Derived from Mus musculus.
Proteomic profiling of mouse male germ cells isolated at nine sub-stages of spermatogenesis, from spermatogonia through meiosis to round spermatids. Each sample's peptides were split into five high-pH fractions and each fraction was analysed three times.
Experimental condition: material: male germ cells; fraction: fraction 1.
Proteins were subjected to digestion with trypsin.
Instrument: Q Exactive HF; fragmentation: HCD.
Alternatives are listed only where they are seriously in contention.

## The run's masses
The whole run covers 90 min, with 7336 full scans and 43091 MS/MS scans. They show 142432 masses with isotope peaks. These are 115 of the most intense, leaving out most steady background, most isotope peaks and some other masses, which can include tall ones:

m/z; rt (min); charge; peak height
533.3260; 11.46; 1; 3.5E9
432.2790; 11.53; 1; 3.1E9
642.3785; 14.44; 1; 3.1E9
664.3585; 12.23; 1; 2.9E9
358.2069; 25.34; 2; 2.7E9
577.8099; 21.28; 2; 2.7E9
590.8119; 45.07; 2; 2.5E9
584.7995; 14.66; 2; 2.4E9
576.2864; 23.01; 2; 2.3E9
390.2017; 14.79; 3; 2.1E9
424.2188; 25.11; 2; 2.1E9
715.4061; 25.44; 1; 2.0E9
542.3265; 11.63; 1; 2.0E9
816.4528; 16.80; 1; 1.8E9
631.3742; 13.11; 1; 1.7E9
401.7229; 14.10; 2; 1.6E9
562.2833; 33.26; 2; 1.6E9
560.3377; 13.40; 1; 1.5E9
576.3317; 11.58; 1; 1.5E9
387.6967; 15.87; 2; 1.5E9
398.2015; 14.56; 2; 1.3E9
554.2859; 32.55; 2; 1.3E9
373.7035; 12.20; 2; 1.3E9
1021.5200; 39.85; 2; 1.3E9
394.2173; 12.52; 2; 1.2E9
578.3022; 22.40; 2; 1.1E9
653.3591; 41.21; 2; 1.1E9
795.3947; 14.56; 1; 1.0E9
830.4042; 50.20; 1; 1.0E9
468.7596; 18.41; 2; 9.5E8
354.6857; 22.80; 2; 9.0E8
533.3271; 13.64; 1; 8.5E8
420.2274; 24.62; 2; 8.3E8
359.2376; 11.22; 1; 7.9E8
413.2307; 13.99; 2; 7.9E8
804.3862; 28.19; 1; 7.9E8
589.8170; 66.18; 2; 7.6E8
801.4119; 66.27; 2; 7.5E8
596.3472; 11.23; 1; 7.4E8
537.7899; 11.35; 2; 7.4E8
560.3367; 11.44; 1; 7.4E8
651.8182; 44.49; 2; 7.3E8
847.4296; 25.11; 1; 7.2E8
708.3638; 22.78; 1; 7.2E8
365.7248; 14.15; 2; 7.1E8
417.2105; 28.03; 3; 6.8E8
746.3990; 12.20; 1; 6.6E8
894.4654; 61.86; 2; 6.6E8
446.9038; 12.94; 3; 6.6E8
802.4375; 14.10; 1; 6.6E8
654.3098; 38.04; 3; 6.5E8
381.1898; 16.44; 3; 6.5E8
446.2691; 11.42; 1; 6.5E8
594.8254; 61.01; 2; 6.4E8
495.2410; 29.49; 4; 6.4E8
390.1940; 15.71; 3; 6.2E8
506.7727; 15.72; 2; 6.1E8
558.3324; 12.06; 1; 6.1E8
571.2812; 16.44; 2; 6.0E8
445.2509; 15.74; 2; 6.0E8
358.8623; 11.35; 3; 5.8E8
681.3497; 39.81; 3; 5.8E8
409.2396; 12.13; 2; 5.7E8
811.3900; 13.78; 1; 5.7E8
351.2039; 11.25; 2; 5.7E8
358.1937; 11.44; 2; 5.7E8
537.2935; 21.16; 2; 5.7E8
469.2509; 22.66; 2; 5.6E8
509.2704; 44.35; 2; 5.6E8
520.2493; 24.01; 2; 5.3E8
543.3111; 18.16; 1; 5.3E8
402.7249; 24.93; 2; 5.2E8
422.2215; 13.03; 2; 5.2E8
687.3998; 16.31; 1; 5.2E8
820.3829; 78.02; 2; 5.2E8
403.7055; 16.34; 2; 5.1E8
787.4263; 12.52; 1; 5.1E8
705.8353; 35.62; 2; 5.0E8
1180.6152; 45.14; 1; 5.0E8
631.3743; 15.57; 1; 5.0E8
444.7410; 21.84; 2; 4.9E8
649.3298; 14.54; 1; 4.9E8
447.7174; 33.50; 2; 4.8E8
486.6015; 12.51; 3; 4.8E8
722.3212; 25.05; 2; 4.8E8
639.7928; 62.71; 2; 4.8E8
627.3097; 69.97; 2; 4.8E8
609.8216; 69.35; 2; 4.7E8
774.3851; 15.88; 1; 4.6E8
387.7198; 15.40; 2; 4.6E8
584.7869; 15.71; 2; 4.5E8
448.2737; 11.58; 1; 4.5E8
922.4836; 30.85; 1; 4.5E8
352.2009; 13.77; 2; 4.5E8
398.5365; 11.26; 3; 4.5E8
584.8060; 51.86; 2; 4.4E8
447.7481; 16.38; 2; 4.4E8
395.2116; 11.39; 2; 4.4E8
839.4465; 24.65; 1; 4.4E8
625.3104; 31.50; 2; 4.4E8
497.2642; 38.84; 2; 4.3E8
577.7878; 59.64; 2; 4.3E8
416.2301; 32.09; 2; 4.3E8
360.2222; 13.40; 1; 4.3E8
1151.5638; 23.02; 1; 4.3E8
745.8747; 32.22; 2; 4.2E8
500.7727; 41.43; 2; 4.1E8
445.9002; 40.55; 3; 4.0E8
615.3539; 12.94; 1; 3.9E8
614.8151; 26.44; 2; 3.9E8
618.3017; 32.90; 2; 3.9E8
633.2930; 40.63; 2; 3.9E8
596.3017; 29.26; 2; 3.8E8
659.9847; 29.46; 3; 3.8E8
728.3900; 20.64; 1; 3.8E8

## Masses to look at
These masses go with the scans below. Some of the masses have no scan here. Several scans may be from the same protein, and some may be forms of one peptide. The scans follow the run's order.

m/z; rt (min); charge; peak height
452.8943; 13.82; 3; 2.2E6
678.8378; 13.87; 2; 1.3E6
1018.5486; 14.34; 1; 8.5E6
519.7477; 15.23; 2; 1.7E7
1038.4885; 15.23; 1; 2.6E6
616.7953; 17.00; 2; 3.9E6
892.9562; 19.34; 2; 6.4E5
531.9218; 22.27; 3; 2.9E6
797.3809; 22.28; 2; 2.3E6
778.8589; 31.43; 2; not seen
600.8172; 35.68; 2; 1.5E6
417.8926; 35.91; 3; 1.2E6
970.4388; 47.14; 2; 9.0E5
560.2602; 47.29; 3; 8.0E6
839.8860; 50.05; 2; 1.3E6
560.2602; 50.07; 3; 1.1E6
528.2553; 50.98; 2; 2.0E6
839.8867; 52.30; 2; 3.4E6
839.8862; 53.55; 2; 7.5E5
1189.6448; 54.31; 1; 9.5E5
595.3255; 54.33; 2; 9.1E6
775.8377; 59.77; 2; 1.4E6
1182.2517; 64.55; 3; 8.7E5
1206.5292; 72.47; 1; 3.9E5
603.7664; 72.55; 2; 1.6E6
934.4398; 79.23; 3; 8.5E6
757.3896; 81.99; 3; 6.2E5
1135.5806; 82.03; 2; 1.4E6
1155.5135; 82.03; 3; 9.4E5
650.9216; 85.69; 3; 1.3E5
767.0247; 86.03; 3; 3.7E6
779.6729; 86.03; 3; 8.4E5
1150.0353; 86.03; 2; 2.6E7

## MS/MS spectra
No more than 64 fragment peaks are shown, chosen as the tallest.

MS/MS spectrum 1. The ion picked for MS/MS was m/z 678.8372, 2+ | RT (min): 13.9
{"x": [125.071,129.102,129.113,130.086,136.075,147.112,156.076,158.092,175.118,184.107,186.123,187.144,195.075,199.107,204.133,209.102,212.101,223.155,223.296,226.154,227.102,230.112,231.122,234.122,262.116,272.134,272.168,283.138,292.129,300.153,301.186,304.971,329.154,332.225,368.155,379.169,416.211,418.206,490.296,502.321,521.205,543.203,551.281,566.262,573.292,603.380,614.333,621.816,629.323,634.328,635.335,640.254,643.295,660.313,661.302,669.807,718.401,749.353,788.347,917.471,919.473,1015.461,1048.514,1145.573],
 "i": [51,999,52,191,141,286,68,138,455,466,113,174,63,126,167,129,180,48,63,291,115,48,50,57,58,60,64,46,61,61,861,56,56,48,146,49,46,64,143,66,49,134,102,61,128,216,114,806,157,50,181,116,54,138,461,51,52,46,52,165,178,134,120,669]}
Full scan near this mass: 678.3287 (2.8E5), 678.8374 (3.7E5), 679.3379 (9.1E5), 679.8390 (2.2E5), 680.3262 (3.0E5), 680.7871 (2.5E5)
Candidate peptides: {"NPPENSDIGTGKK": 0.98}
Protein: Eukaryotic translation initiation factor 5 (Eif5, P59325)
Fragment annotation: 129.102 y1-H2O, 621.816 y12^2, 1145.573 y11, 184.107 a2, 147.112 y1, 603.380 y6, 130.086 y1-NH3, 212.101 b2, 919.473 y9, 490.296 y5, 543.203 internal PENSD, 573.292 y11^2, 1048.514 y10, 640.254 internal PPENSD, 195.075 b2-NH3, 292.129 b3-NH3, 718.401 y7, 332.225 y3

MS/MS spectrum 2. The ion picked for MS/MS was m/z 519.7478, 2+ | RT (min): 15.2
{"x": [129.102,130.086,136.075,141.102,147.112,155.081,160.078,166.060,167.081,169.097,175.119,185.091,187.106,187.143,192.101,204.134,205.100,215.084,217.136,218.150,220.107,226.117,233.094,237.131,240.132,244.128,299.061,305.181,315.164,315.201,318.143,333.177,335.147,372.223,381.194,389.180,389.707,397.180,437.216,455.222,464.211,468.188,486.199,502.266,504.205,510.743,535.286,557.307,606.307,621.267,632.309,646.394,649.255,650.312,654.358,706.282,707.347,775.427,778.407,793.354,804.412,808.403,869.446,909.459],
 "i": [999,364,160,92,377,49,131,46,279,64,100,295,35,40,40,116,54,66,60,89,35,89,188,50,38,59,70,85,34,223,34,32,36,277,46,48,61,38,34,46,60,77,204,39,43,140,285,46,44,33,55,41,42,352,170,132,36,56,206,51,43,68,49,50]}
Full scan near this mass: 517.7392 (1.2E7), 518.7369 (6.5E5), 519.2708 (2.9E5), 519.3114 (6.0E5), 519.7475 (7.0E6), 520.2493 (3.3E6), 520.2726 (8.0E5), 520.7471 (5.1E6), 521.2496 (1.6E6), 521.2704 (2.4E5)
Candidate peptides: {"EMKDYGPAK": 0.99}
Protein: High mobility group protein B3 (Hmgb3, O54879)
Fragment annotation: 129.102 y1-H2O, 147.112 y1, 130.086 y1-NH3, 650.312 y6, 535.286 y5, 372.223 y4, 315.201 y3, 778.407 y7, 486.199 b4-H2O, 233.094 a2, 136.075 immonium Y, 510.743 precursor-H2O^2, 706.282 b6-H2O, 141.102 internal PA-CO, 218.150 y2, 226.117 internal GPA, 169.097 internal PA, 389.707 y7^2, 464.211 internal KDYG, 244.128 internal KD, 155.081 internal GP, 389.180 b3, 381.194 y7-NH3^2, 455.222 y8^2, 504.205 b4, 318.143 internal YGP

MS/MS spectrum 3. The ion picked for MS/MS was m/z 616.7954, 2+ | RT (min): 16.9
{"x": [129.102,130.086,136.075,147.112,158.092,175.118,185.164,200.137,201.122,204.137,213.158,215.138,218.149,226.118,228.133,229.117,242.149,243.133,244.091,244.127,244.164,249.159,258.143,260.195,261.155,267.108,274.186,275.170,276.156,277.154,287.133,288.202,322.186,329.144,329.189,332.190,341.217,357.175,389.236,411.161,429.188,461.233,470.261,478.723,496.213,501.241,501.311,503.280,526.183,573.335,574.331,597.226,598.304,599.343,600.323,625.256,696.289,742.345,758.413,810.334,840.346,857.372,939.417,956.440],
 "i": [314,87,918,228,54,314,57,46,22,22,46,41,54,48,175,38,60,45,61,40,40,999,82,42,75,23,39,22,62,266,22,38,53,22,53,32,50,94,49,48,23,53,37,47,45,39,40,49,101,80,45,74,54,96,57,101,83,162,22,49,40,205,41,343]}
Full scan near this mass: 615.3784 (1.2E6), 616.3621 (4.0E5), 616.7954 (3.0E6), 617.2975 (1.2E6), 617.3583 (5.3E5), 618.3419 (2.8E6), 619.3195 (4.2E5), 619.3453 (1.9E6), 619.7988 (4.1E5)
Candidate peptides: {"YIVN(deam)GSHEANK": 0.99}
Protein: Eukaryotic translation initiation factor 5 (Eif5, P59325)
Fragment annotation: 249.159 a2, 136.075 immonium Y, 956.440 y9, 129.102 y1-H2O, 277.154 b2, 147.112 y1, 857.372 y8, 742.345 y7, 130.086 y1-NH3, 261.155 y2, 185.164 internal IV-CO, 461.233 y4, 411.161 internal GSHE, 478.723 y9^2, 213.158 internal IV, 939.417 y9-NH3, 244.127 y2-NH3, 840.346 y8-NH3, 332.190 y3, 267.108 internal HE, 429.188 y8^2

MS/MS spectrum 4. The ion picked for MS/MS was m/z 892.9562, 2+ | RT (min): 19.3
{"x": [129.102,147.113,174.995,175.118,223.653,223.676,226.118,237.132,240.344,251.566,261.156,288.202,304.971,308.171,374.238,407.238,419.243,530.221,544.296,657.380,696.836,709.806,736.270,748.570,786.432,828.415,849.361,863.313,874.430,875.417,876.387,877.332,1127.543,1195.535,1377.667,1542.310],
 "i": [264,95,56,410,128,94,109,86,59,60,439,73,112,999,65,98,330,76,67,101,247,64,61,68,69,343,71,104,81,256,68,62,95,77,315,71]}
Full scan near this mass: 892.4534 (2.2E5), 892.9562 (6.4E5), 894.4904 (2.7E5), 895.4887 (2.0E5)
Candidate peptides: {"VAHVHLEEHQETINK selected as M+1": 0.99}
Protein: Centromere-associated protein E (Cenpe, Q6RT24)
Fragment annotation: 308.171 b3, 261.156 y2, 1377.667 y11, 129.102 y1-H2O, 696.836 b12-H2O^2, 657.380 b6, 407.238 b4, 1127.543 y9, 147.113 y1, 237.132 internal HV, 786.432 b7, 544.296 b5, 374.238 y3

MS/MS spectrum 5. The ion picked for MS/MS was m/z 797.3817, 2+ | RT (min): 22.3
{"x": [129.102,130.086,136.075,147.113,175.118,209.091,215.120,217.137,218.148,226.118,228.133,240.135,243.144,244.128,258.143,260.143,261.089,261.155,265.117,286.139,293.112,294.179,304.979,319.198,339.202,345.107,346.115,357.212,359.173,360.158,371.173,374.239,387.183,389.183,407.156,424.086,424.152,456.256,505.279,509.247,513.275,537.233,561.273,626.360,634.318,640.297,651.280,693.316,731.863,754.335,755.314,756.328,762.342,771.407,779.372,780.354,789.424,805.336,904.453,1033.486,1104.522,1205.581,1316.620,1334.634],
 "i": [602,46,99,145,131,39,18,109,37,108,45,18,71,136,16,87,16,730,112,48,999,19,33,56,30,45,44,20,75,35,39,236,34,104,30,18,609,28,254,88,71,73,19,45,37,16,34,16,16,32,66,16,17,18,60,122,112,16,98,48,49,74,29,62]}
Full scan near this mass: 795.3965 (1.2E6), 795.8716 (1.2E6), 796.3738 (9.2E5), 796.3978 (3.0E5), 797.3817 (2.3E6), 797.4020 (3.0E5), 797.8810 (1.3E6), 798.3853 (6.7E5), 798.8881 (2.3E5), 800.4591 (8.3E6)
Candidate peptides: {"MKETAEN(deam)YLGHTAK": 0.99}
Protein: Stress-70 protein, mitochondrial (Hspa9, P38647)
Fragment annotation: 129.102 y1-H2O, 147.113 y1, 789.424 y7, 389.183 b3, 136.075 immonium Y, 904.453 y8, 260.143 b2, 1205.581 y11, 513.275 y5, 1334.634 y12, 319.198 y3, 1104.522 y10, 1033.486 y9, 130.086 y1-NH3, 626.360 y6, 371.173 b3-H2O, 218.148 y2, 1316.620 y12-H2O, 456.256 y4, 561.273 b5, 771.407 y7-H2O, 805.336 b7, 731.863 y13^2

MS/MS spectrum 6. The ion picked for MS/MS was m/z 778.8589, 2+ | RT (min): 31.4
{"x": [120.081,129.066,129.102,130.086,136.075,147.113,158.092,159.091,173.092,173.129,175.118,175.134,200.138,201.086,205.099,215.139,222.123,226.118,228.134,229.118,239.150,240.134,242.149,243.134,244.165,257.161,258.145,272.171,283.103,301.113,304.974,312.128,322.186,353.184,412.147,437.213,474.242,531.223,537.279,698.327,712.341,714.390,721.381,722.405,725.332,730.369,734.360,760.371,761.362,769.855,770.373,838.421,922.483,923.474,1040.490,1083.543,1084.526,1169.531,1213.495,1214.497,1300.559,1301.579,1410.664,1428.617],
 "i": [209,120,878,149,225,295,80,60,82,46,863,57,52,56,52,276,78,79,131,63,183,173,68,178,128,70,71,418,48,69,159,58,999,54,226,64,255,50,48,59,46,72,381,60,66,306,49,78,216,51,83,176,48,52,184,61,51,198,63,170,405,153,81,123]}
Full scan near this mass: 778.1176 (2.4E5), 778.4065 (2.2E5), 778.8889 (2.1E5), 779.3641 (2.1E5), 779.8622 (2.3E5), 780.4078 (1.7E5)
Candidate peptides: {"KQMESDIQMYQR": 0.99}
Protein: Centromere-associated protein E (Cenpe, Q6RT24)
Fragment annotation: 175.118 y1, 1300.559 y10, 136.075 immonium Y, 1169.531 y9, 1040.490 y8, 239.150 b2-H2O, 838.421 y6, 240.134 b2-NH3, 1428.617 y11, 158.092 y1-NH3, 257.161 b2, 725.332 y5, 769.855 precursor-H2O^2

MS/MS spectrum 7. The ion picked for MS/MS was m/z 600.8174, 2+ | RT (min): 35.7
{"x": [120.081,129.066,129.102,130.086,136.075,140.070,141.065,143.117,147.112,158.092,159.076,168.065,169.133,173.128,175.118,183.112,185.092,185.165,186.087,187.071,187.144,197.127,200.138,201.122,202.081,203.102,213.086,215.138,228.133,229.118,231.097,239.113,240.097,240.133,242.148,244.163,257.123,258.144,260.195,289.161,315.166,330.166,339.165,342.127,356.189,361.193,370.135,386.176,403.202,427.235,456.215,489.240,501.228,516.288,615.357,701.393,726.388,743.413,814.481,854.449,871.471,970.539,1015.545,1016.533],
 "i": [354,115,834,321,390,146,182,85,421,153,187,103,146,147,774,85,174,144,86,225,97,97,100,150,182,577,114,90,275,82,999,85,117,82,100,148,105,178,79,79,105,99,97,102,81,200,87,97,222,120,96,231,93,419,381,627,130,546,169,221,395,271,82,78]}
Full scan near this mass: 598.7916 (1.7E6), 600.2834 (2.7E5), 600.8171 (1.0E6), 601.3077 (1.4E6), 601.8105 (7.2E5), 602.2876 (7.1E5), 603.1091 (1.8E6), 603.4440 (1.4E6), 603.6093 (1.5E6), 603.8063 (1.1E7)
Candidate peptides: {"TEVQQVLNNR": 0.99}
Protein: Centromere-associated protein E (Cenpe, Q6RT24)
Fragment annotation: 231.097 b2, 175.118 y1, 203.102 a2, 743.413 y6, 516.288 y4, 871.471 y7, 615.357 y5, 970.539 y8, 403.202 y3, 854.449 y7-NH3, 158.092 y1-NH3, 726.388 y6-NH3, 213.086 b2-H2O, 330.166 b3, 386.176 y3-NH3, 356.189 internal VQQ, 289.161 y2

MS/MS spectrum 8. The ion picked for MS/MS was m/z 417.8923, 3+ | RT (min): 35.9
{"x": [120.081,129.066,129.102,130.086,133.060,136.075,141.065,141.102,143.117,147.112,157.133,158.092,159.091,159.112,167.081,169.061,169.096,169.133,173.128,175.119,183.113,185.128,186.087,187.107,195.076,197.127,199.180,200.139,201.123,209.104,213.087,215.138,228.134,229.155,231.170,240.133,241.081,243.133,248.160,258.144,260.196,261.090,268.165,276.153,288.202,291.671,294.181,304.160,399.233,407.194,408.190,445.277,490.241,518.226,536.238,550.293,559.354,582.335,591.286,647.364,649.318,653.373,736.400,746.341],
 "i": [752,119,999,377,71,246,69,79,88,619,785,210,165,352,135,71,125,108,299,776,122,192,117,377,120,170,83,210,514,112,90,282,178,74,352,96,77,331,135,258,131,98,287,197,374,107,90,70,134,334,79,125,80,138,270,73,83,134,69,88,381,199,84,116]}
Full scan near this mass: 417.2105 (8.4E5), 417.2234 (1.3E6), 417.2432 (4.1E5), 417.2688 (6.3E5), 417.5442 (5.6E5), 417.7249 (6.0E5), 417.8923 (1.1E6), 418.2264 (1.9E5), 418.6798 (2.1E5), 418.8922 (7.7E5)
Candidate peptides: {"EELNIAHANLK": 0.90}
Protein: Centromere-associated protein E (Cenpe, Q6RT24)
Fragment annotation: 129.102 y1-H2O, 147.112 y1, 130.086 y1-NH3, 653.373 y6, 582.335 y5, 260.196 y2, 445.277 y4, 291.671 y5^2, 241.081 b2-H2O

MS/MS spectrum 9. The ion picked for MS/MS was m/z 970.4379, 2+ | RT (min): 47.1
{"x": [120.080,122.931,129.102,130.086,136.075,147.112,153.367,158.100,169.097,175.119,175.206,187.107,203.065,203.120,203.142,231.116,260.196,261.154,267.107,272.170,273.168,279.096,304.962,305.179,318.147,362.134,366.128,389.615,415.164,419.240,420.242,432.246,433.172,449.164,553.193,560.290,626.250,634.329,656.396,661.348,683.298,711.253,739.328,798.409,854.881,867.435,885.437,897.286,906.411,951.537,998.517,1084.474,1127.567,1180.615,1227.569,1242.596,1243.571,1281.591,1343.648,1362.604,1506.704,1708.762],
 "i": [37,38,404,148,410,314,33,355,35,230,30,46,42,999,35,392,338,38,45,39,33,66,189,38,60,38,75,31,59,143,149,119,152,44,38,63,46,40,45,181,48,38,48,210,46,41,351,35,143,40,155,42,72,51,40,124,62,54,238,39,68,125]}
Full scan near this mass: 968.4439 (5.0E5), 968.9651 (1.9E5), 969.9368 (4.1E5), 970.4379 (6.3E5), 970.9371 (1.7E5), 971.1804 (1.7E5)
Candidate peptides: {"MVSDYTDEISHTQGDLK selected as M+1": 0.99}
Protein: Centromere-associated protein E (Cenpe, Q6RT24)
Fragment annotation: 203.120 a2, 136.075 immonium Y, 129.102 y1-H2O, 231.116 b2, 885.437 y8, 260.196 y2, 147.112 y1, 1343.648 y12, 798.409 y7, 661.348 y6, 998.517 y9, 433.172 b4, 130.086 y1-NH3, 1708.762 y15, 1242.596 y11, 432.246 y4, 366.128 internal SDY, 1127.567 y10, 1506.704 y13, 279.096 internal DY, 318.147 b3, 415.164 b4-H2O, 187.107 internal VS, 854.881 y15^2, 203.065 internal SD, 867.435 y8-H2O, 169.097 internal VS-H2O

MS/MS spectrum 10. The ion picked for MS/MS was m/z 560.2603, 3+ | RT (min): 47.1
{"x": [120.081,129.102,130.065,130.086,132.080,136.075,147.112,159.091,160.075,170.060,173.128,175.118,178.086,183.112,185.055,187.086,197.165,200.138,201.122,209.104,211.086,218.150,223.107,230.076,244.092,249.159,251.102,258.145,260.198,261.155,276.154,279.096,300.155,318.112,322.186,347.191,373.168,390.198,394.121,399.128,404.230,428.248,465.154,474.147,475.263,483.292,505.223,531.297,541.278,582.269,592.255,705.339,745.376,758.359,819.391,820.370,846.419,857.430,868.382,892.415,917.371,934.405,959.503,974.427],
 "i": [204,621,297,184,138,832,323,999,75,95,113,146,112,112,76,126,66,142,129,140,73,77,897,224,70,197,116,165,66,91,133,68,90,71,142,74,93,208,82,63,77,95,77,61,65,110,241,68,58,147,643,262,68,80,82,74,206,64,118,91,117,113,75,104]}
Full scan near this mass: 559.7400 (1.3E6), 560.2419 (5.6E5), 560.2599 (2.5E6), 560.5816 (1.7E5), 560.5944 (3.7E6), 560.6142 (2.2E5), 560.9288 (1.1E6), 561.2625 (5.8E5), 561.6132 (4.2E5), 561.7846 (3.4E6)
Candidate peptides: {"KLGEMWNN(deam)LSDNEK": 0.75, "KLGEMWN(deam)NLSDNEK": 0.20}
Protein: High mobility group protein B3 (Hmgb3, O54879)
Fragment annotation for the leading candidate: 159.091 immonium W, 592.255 y5, 129.102 y1-H2O, 147.112 y1, 705.339 y6, 505.223 y4, 390.198 y3, 130.086 y1-NH3, 258.145 y2-H2O, 276.154 y2, 187.086 y3-NH3^2, 934.405 y8, 974.427 b8, 428.248 b4, 373.168 y3-NH3, 300.155 internal LGE, 820.370 y7, 318.112 internal GEM, 541.278 b5-H2O

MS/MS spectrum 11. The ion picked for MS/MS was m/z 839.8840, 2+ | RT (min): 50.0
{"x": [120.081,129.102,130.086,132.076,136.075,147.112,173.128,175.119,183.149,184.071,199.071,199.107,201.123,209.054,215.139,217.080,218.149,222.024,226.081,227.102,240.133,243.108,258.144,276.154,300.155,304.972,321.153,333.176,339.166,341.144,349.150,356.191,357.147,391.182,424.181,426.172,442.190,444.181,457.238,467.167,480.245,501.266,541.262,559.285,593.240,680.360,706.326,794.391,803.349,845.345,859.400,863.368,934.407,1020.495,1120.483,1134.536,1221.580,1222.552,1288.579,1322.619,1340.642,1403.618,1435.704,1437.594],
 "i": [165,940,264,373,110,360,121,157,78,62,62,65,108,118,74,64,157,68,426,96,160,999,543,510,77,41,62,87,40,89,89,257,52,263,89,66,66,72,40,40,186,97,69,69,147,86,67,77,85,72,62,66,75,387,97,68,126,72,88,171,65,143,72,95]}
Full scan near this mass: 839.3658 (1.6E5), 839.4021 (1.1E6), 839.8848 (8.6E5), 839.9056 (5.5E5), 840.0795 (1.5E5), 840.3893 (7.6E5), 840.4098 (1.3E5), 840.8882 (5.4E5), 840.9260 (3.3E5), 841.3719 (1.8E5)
Candidate peptides: {"KLGEMWNNLSDN(deam)EK": 0.99}
Protein: High mobility group protein B3 (Hmgb3, O54879)
Fragment annotation: 129.102 y1-H2O, 258.144 y2-H2O, 276.154 y2, 147.112 y1, 130.086 y1-NH3, 391.182 y3, 593.240 y5, 1403.618 b12, 1120.483 y9, 1437.594 y12, 1288.579 b11, 803.349 y7-NH3, 300.155 internal LGE, 934.407 y8, 559.285 b5, 706.326 y6, 859.400 b7

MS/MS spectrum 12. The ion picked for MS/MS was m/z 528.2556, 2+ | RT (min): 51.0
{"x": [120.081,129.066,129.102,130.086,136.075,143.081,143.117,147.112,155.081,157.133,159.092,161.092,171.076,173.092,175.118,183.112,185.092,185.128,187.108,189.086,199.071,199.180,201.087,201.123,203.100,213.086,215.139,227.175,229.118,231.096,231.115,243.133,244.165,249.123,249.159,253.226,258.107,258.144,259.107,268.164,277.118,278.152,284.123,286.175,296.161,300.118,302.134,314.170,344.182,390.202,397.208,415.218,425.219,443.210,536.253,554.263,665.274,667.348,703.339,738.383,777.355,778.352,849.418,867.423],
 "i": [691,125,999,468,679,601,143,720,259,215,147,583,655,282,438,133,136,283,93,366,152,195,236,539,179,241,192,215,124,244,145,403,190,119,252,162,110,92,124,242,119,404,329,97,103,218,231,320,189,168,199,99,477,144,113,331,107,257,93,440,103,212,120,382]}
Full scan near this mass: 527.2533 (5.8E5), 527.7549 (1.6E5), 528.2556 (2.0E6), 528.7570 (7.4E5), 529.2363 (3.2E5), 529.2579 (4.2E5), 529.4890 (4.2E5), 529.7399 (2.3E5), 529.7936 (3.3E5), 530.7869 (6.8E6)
Candidate peptides: {"STEALEFMK": 0.99}
Protein: BSD domain-containing protein 1 (Bsdc1, Q80Y55)
Fragment annotation: 129.102 y1-H2O, 147.112 y1, 120.081 immonium F, 171.076 b2-H2O, 161.092 a2, 425.219 y3, 130.086 y1-NH3, 738.383 y6, 278.152 y2, 867.423 y7, 189.086 b2, 554.263 y4, 284.123 internal TEA-H2O, 314.170 internal EAL, 667.348 y5, 302.134 internal TEA, 300.118 b3-H2O, 778.352 b7, 390.202 internal LEF, 443.210 internal EALE, 849.418 y7-H2O, 536.253 y4-H2O, 296.161 internal EAL-H2O, 415.218 internal TEAL

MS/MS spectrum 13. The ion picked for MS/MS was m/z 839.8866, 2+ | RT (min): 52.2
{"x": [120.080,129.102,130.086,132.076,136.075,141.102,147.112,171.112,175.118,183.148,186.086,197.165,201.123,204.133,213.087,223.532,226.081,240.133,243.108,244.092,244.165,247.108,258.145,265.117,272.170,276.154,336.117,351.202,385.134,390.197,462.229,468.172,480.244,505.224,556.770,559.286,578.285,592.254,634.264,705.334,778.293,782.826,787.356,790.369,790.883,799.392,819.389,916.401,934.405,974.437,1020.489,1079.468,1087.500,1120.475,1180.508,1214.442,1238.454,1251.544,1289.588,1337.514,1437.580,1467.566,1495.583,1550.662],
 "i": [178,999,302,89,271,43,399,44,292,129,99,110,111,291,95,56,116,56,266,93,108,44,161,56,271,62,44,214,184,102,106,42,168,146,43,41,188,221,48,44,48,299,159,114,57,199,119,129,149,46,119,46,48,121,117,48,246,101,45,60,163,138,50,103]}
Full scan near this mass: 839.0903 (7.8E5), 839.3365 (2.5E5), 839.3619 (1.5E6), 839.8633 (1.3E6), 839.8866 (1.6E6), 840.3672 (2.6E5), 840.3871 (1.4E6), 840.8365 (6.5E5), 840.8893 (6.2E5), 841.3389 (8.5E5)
The same precursor as scan 11, but 2 min later. A modification may sit on another residue here, which would move the fragments between the two sites. Recurring here: scan 11's b5, y1, y2, y8, y9 and y12.
Candidate peptides: {"KLGEMWN(deam)NLSDNEK": 0.70, "KLGEMWNN(deam)LSDNEK": 0.25}
Protein: High mobility group protein B3 (Hmgb3, O54879)
Fragment annotation for the leading candidate: 129.102 y1-H2O, 147.112 y1, 130.086 y1-NH3, 592.254 y5, 1437.580 y12, 258.145 y2-H2O, 934.405 y8, 505.224 y4, 916.401 y8-H2O, 1120.475 y9, 819.389 y7, 1550.662 y13, 390.197 y3, 1251.544 y10, 276.154 y2, 974.437 b8, 1289.588 b11, 705.334 y6, 559.286 b5

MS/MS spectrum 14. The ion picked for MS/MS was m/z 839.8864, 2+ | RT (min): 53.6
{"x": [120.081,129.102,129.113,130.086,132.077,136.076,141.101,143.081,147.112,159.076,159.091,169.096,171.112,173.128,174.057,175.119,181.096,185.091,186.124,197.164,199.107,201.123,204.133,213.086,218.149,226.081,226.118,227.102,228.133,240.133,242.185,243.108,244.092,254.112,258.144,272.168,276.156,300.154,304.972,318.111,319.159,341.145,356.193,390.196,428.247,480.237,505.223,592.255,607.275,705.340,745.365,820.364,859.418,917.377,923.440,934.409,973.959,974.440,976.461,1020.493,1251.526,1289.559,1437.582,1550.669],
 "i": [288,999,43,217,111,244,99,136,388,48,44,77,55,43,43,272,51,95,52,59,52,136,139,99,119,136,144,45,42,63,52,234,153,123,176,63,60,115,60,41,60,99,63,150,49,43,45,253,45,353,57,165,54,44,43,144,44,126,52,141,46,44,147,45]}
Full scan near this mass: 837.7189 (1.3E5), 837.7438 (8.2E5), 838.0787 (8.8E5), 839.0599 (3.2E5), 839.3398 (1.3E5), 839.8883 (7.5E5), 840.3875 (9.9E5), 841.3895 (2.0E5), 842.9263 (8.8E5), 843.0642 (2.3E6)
The same precursor as scan 11, but 4 min later. A modification may sit on another residue here, which would move the fragments between the two sites. Shared peaks include that scan's b7, y1, y2, y8 and y12.
Candidate peptides: {"KLGEMWNN(deam)LSDNEK": 0.99}
Protein: High mobility group protein B3 (Hmgb3, O54879)
Fragment annotation: 129.102 y1-H2O, 147.112 y1, 705.340 y6, 592.255 y5, 130.086 y1-NH3, 258.144 y2-H2O, 820.364 y7, 390.196 y3, 1437.582 y12, 934.409 y8, 974.440 b8, 300.154 internal LGE, 276.156 y2, 745.365 b6, 859.418 b7, 242.185 b2, 428.247 b4, 1251.526 y10, 1550.669 y13, 505.223 y4, 917.377 y8-NH3, 1289.559 b11, 159.091 immonium W, 318.111 internal GEM

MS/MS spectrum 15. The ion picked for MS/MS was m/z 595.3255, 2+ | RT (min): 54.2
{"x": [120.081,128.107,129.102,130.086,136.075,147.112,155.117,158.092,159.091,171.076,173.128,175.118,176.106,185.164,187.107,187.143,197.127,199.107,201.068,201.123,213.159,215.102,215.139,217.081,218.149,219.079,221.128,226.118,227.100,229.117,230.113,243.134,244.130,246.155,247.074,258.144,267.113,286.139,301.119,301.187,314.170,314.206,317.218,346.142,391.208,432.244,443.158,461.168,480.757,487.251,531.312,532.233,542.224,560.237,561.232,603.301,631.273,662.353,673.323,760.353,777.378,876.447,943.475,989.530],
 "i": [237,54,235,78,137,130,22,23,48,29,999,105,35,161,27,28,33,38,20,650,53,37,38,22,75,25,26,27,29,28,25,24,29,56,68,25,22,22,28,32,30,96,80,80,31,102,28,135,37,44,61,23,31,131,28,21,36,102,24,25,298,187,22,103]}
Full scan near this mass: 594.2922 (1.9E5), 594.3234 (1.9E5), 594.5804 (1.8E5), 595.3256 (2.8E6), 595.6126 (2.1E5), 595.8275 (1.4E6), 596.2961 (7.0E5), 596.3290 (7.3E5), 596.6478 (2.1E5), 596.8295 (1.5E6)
Candidate peptides: {"TVIVN(deam)MVDVAK": 0.99}
Protein: Eukaryotic translation initiation factor 5 (Eif5, P59325)
Fragment annotation: 173.128 a2, 201.123 b2, 777.378 y7, 129.102 y1-H2O, 876.447 y8, 185.164 internal VI-CO, 461.168 internal N(deam)MVD, 147.112 y1, 989.530 y9, 662.353 y6, 432.244 y4, 314.206 b3, 346.142 internal VN(deam)M, 317.218 y3, 130.086 y1-NH3, 218.149 y2, 247.074 internal N(deam)M, 531.312 y5, 213.159 internal VI, 215.102 internal VN(deam), 314.170 internal VDV, 187.107 internal VN(deam)-CO, 760.353 y7-NH3, 219.079 internal N(deam)M-CO, 286.139 internal DVA

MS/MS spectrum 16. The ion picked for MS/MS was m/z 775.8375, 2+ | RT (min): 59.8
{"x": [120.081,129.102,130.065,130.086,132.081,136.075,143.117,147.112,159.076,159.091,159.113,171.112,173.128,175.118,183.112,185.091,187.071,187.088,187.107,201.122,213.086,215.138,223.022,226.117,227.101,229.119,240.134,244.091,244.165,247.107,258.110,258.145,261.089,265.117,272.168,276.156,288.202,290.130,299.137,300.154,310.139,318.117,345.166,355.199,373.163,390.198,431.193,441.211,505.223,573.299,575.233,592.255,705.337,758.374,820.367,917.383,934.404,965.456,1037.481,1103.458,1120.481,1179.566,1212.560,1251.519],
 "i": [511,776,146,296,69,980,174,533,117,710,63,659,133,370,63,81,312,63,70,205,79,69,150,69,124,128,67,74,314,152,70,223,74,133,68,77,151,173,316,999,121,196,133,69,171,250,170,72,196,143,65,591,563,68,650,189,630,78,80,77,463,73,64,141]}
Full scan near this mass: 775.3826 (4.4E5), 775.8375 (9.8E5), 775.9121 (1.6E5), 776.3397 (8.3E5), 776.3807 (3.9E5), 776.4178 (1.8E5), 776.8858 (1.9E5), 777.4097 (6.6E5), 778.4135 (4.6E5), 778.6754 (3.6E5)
Against scan 11, the neutral mass is about 128.09 Da lighter. Recurring here: scan 11's y1, y2, y8 and y9. Shifted by that mass: scan 11's b5 to 431.193 (b4 here).
Candidate peptides: {"LGEMWNN(deam)LSDNEK": 0.98}
Protein: High mobility group protein B3 (Hmgb3, O54879)
Fragment annotation: 300.154 b3, 129.102 y1-H2O, 159.091 immonium W, 171.112 b2, 820.367 y7, 934.404 y8, 592.255 y5, 705.337 y6, 147.112 y1, 1120.481 y9, 187.071 internal GE, 130.086 y1-NH3, 390.198 y3, 258.145 y2-H2O, 201.122 internal LS, 505.223 y4, 917.383 y8-NH3, 143.117 a2, 431.193 b4, 1251.519 y10, 173.128 internal LS-CO, 229.119 internal N(deam)L, 159.076 internal GE-CO, 276.156 y2, 1103.458 y9-NH3, 244.091 internal NE, 261.089 internal EM, 575.233 y5-NH3, 183.112 internal LS-H2O

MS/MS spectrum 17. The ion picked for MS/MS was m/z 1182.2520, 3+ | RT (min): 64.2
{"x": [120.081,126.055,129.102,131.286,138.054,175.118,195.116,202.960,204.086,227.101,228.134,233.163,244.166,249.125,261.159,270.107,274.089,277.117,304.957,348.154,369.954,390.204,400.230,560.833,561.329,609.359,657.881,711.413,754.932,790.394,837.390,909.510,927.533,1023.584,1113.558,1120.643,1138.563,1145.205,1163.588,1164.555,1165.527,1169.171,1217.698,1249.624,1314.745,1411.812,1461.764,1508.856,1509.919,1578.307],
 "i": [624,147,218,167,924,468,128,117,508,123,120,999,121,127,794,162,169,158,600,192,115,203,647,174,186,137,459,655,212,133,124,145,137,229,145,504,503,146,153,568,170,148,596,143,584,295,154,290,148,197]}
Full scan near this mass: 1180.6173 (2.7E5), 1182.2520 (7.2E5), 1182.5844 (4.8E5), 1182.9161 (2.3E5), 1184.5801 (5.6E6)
Candidate peptides: {"LFEASLEEQSLAEDEGETGPPPPPPSKPLTPAGR selected as M+1": 0.90}
Protein: BSD domain-containing protein 1 (Bsdc1, Q80Y55)
Fragment annotation: 233.163 a2, 261.159 b2, 711.413 y7, 400.230 y4, 120.081 immonium F, 1217.698 y12, 1314.745 y13, 1120.643 y11, 175.118 y1, 657.881 y13^2, 1411.812 y14, 1508.856 y15, 1023.584 y10, 754.932 y15^2, 390.204 b3, 348.154 internal FEA, 560.833 y11^2, 277.117 internal FE, 909.510 y9-NH3, 1113.558 y22^2, 609.359 y12^2, 790.394 b7, 249.125 internal FE-CO

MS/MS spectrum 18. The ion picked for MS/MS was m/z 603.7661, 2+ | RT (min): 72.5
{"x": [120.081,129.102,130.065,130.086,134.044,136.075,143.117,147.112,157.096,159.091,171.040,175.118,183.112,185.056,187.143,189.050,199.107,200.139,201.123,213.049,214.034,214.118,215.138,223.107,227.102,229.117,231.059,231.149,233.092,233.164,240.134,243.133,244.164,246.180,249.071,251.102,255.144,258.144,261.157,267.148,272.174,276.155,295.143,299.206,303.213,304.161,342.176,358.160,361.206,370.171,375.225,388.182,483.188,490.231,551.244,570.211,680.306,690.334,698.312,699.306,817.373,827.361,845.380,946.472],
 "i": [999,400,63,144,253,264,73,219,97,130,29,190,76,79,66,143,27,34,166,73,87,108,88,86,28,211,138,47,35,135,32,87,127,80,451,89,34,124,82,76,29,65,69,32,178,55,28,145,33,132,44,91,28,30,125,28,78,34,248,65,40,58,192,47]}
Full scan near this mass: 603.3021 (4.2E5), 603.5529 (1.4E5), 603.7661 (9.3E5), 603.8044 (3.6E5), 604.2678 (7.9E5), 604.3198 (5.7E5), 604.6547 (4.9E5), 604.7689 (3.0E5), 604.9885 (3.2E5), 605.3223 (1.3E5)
Candidate peptides: {"KSGN(deam)YFFLDD": 0.98}
Protein: ATP-binding cassette sub-family E member 1 (Abce1, P61222)
Fragment annotation: 120.081 immonium F, 249.071 y2, 136.075 immonium Y, 134.044 y1, 698.312 b6, 229.117 internal LD, 845.380 b7, 201.123 internal LD-CO, 231.059 y2-H2O, 233.164 internal FL-CO, 370.171 b4-H2O, 551.244 b5, 388.182 b4, 261.157 internal FL, 680.306 b6-H2O, 267.148 internal FF-CO, 295.143 internal FF, 827.361 b7-H2O, 255.144 b3-H2O, 483.188 internal GN(deam)YF, 199.107 b2-NH3

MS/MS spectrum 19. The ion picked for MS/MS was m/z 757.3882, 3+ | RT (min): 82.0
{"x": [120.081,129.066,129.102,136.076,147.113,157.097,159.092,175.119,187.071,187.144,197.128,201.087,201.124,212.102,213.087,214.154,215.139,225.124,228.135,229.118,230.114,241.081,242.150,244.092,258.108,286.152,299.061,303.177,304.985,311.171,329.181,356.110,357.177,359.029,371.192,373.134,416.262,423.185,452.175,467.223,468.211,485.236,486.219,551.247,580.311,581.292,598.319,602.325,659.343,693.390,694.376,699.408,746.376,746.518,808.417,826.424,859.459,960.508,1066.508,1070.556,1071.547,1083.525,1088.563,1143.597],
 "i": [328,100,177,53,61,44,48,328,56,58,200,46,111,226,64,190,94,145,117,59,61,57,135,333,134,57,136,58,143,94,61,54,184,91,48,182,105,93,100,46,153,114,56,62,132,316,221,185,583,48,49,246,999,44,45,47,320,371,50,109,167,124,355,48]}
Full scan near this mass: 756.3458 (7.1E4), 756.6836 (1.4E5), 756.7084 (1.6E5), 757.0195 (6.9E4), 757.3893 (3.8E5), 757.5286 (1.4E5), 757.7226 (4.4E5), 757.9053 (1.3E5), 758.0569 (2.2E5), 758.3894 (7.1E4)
Candidate peptides: {"QIENIIDQEVQTLSGGELQR": 0.99}
Protein: ATP-binding cassette sub-family E member 1 (Abce1, P61222)
Fragment annotation: 746.376 y7, 659.343 y6, 960.508 y9, 1088.563 y10, 244.092 internal EN, 175.119 y1, 859.459 y8, 581.292 b5-NH3, 212.102 internal QT-H2O, 598.319 b5, 197.128 internal TL-H2O, 214.154 a2, 602.325 y5, 357.177 internal IEN, 373.134 internal DQE, 1071.547 y19^2, 468.211 b4-NH3, 225.124 b2-NH3, 242.150 b2, 258.108 internal QE, 580.311 b5-H2O, 1083.525 b9, 228.135 internal NI, 485.236 b4, 201.124 internal LS, 1070.556 y10-H2O, 416.262 y3, 311.171 internal VQT-H2O, 215.139 internal TL, 230.114 internal QT, 329.181 internal VQT, 229.118 internal ID, 303.177 y2, 187.144 internal TL-CO, 286.152 y2-NH3, 187.071 internal GE, 486.219 internal IDQE, 1066.508 b9-NH3, 694.376 b6-NH3, 693.390 b6-H2O, 371.192 b3, 826.424 b7, 467.223 b4-H2O, 808.417 b7-H2O

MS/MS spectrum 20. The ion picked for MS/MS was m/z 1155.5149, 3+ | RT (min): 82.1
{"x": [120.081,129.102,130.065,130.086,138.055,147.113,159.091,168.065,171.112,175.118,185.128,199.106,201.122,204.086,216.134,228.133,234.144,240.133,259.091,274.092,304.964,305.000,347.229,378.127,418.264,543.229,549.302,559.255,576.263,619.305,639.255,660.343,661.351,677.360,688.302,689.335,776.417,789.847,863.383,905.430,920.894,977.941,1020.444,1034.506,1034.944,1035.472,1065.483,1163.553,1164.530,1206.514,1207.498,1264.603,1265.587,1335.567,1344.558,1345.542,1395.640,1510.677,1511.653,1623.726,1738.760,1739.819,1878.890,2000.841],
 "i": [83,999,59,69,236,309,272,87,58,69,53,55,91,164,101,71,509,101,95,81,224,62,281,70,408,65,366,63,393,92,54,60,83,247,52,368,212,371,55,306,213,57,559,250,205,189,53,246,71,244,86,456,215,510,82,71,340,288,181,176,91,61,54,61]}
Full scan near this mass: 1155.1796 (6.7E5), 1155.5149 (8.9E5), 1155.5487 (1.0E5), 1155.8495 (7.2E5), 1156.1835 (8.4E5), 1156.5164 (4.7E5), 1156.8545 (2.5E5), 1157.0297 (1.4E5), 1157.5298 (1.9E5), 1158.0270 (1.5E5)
Candidate peptides: {"KGSSTDISEDWEKDFDLDMTEEEVQMALSK selected as M+1": 0.99}
Protein: BSD domain-containing protein 1 (Bsdc1, Q80Y55)
Fragment annotation: 129.102 y1-H2O, 1020.444 b10, 1335.567 b12, 234.144 y2, 1264.603 y11, 418.264 y4, 576.263 b6, 789.847 b14^2, 689.335 b7, 549.302 y5, 1395.640 y12, 147.113 y1, 905.430 b9, 1510.677 y13, 347.229 y3, 159.091 immonium W, 1034.506 y9, 677.360 y6, 1163.553 y10, 1206.514 b11, 920.894 b16^2, 1034.944 b18^2, 216.134 y2-H2O, 259.091 internal EE, 201.122 y4-NH3^2, 1738.760 y15, 661.351 a7, 120.081 immonium F, 1344.558 b23^2, 228.133 internal VQ, 378.127 internal DFD, 130.086 y1-NH3, 660.343 y6-NH3, 863.383 b15^2, 185.128 internal AL

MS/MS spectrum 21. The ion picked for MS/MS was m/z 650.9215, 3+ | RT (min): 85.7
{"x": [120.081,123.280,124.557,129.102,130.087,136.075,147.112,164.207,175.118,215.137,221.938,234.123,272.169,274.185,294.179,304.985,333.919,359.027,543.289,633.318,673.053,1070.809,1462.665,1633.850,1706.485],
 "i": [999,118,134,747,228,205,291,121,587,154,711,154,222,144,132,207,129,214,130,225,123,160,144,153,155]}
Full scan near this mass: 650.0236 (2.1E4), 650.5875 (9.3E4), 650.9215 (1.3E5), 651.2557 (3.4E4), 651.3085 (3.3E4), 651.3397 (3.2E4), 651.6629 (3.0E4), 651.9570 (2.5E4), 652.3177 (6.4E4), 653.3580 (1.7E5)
Candidate peptides: unknown

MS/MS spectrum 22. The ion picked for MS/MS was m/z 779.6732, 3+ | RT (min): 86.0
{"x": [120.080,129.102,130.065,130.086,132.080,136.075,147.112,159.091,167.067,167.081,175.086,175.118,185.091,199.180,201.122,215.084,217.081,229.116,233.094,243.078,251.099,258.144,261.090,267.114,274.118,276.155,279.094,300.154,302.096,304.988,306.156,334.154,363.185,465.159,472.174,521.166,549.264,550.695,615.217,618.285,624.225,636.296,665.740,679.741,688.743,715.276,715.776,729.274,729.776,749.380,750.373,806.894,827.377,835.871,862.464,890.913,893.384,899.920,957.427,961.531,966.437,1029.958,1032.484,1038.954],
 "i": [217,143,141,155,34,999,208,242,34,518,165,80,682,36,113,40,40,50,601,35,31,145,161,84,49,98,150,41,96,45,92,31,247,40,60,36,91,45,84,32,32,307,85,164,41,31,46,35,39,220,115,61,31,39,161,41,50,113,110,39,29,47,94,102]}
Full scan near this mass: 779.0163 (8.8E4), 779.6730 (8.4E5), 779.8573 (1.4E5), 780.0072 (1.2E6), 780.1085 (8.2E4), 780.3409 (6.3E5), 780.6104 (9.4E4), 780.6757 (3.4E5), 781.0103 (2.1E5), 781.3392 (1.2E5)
Candidate peptides: {"EMYDADLLEEEVIISWSEK + a calcium ion in place of two protons (+37.947 Da) (site open)": 0.90}
Protein: Eukaryotic translation initiation factor 5 (Eif5, P59325)
Fragment annotation: 136.075 immonium Y, 233.094 a2, 636.296 y5, 363.185 y3, 159.091 immonium W, 749.380 y6, 147.112 y1, 862.464 y7, 261.090 b2, 130.086 y1-NH3, 279.094 internal YD, 258.144 y2-H2O, 129.102 y1-H2O, 899.920 y15^2, 201.122 internal IS, 957.427 y16^2, 1038.954 y17^2, 276.155 y2, 302.096 internal DAD, 549.264 y4, 806.894 y13^2, 229.116 internal DL, 274.118 internal SW, 1029.958 y17-H2O^2, 890.913 y15-H2O^2, 300.154 internal ADL, 465.159 internal YDAD, 217.081 internal SE, 961.531 y8, 521.166 b4-H2O, 243.078 b2-H2O, 618.285 y5-H2O, 251.099 internal YD-CO

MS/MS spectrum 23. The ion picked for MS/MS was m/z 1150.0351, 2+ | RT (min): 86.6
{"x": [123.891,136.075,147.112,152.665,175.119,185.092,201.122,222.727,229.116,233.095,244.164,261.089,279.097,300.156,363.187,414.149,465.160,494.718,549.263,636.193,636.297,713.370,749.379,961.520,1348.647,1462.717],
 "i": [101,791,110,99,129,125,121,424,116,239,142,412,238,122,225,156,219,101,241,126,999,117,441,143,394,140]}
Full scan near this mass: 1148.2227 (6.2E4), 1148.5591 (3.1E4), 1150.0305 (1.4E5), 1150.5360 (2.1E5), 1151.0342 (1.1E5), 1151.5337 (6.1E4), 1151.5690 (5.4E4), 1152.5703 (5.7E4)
Relative to scan 22, the neutral mass is about 37.94 Da lighter. Shared peaks include scan 22's b2, y1, y3, y4, y5, y6 and y8.
Candidate peptides: {"EMYDADLLEEEVIISWSEK": 0.90}
Protein: Eukaryotic translation initiation factor 5 (Eif5, P59325)
Fragment annotation: 636.297 y5, 136.075 immonium Y, 749.379 y6, 261.089 b2, 1348.647 y11, 549.263 y4, 233.095 a2, 279.097 internal YD, 363.187 y3, 465.160 internal YDAD, 961.520 y8, 300.156 internal ADL, 201.122 internal IS, 229.116 internal DL, 147.112 y1

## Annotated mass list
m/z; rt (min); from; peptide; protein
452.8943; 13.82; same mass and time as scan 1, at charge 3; NPPENSDIGTGKK; Eif5
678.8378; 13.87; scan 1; NPPENSDIGTGKK; Eif5
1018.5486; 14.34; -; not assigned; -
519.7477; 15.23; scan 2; EMKDYGPAK; Hmgb3
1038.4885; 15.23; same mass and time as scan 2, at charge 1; EMKDYGPAK; Hmgb3
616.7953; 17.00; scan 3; YIVN(deam)GSHEANK; Eif5
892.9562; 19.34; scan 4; VAHVHLEEHQETINK selected as M+1; Cenpe
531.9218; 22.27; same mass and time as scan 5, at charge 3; MKETAEN(deam)YLGHTAK; Hspa9
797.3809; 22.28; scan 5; MKETAEN(deam)YLGHTAK; Hspa9
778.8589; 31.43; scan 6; KQMESDIQMYQR; Cenpe
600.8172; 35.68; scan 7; TEVQQVLNNR; Cenpe
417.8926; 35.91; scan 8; EELNIAHANLK; Cenpe
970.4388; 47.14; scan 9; MVSDYTDEISHTQGDLK selected as M+1; Cenpe
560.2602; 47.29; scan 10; KLGEMWNN(deam)LSDNEK (site uncertain); Hmgb3
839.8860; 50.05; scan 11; KLGEMWNNLSDN(deam)EK; Hmgb3
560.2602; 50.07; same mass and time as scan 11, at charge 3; KLGEMWNNLSDN(deam)EK; Hmgb3
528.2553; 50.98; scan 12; STEALEFMK; Bsdc1
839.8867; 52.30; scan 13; KLGEMWN(deam)NLSDNEK (site uncertain); Hmgb3
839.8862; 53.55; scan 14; KLGEMWNN(deam)LSDNEK; Hmgb3
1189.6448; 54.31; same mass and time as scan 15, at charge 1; TVIVN(deam)MVDVAK; Eif5
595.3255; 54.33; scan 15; TVIVN(deam)MVDVAK; Eif5
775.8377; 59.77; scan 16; LGEMWNN(deam)LSDNEK; Hmgb3
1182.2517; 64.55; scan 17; LFEASLEEQSLAEDEGETGPPPPPPSKPLTPAGR selected as M+1; Bsdc1
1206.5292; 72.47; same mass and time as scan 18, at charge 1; KSGN(deam)YFFLDD; Abce1
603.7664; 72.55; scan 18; KSGN(deam)YFFLDD; Abce1
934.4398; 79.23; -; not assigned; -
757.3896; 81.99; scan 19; QIENIIDQEVQTLSGGELQR; Abce1
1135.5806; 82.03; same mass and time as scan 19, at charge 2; QIENIIDQEVQTLSGGELQR; Abce1
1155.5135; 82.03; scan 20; KGSSTDISEDWEKDFDLDMTEEEVQMALSK selected as M+1; Bsdc1
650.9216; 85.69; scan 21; not assigned; -
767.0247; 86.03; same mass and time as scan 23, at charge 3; EMYDADLLEEEVIISWSEK; Eif5
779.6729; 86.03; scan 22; EMYDADLLEEEVIISWSEK, carrying a calcium ion in place of two protons (+37.947 Da) at an undetermined site; Eif5
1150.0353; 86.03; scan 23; EMYDADLLEEEVIISWSEK; Eif5

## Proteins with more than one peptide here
- Scans 1, 3, 15, 22 and 23: 4 peptides of Eukaryotic translation initiation factor 5 (Eif5, P59325). These scans cover residues 34-44, 74-84, 144-156 and 337-355 of its 429 residues.
- Scans 2, 10, 11, 13, 14 and 16: 3 peptides of High mobility group protein B3 (Hmgb3, O54879). These scans cover residues 74-82 and 126-139 of its 200 residues.
- Scans 4, 6, 7, 8 and 9: 5 peptides of Centromere-associated protein E (Cenpe, Q6RT24). These scans cover residues 666-677, 1230-1240, 1626-1640, 1644-1660 and 2091-2100 of its 2474 residues.
- Scans 12, 17 and 20: 3 peptides of BSD domain-containing protein 1 (Bsdc1, Q80Y55). These scans cover residues 25-33, 306-339 and 382-411 of its 427 residues.
- Scans 18 and 19: 2 peptides of ATP-binding cassette sub-family E member 1 (Abce1, P61222). These scans cover residues 450-469 and 590-599 of its 599 residues.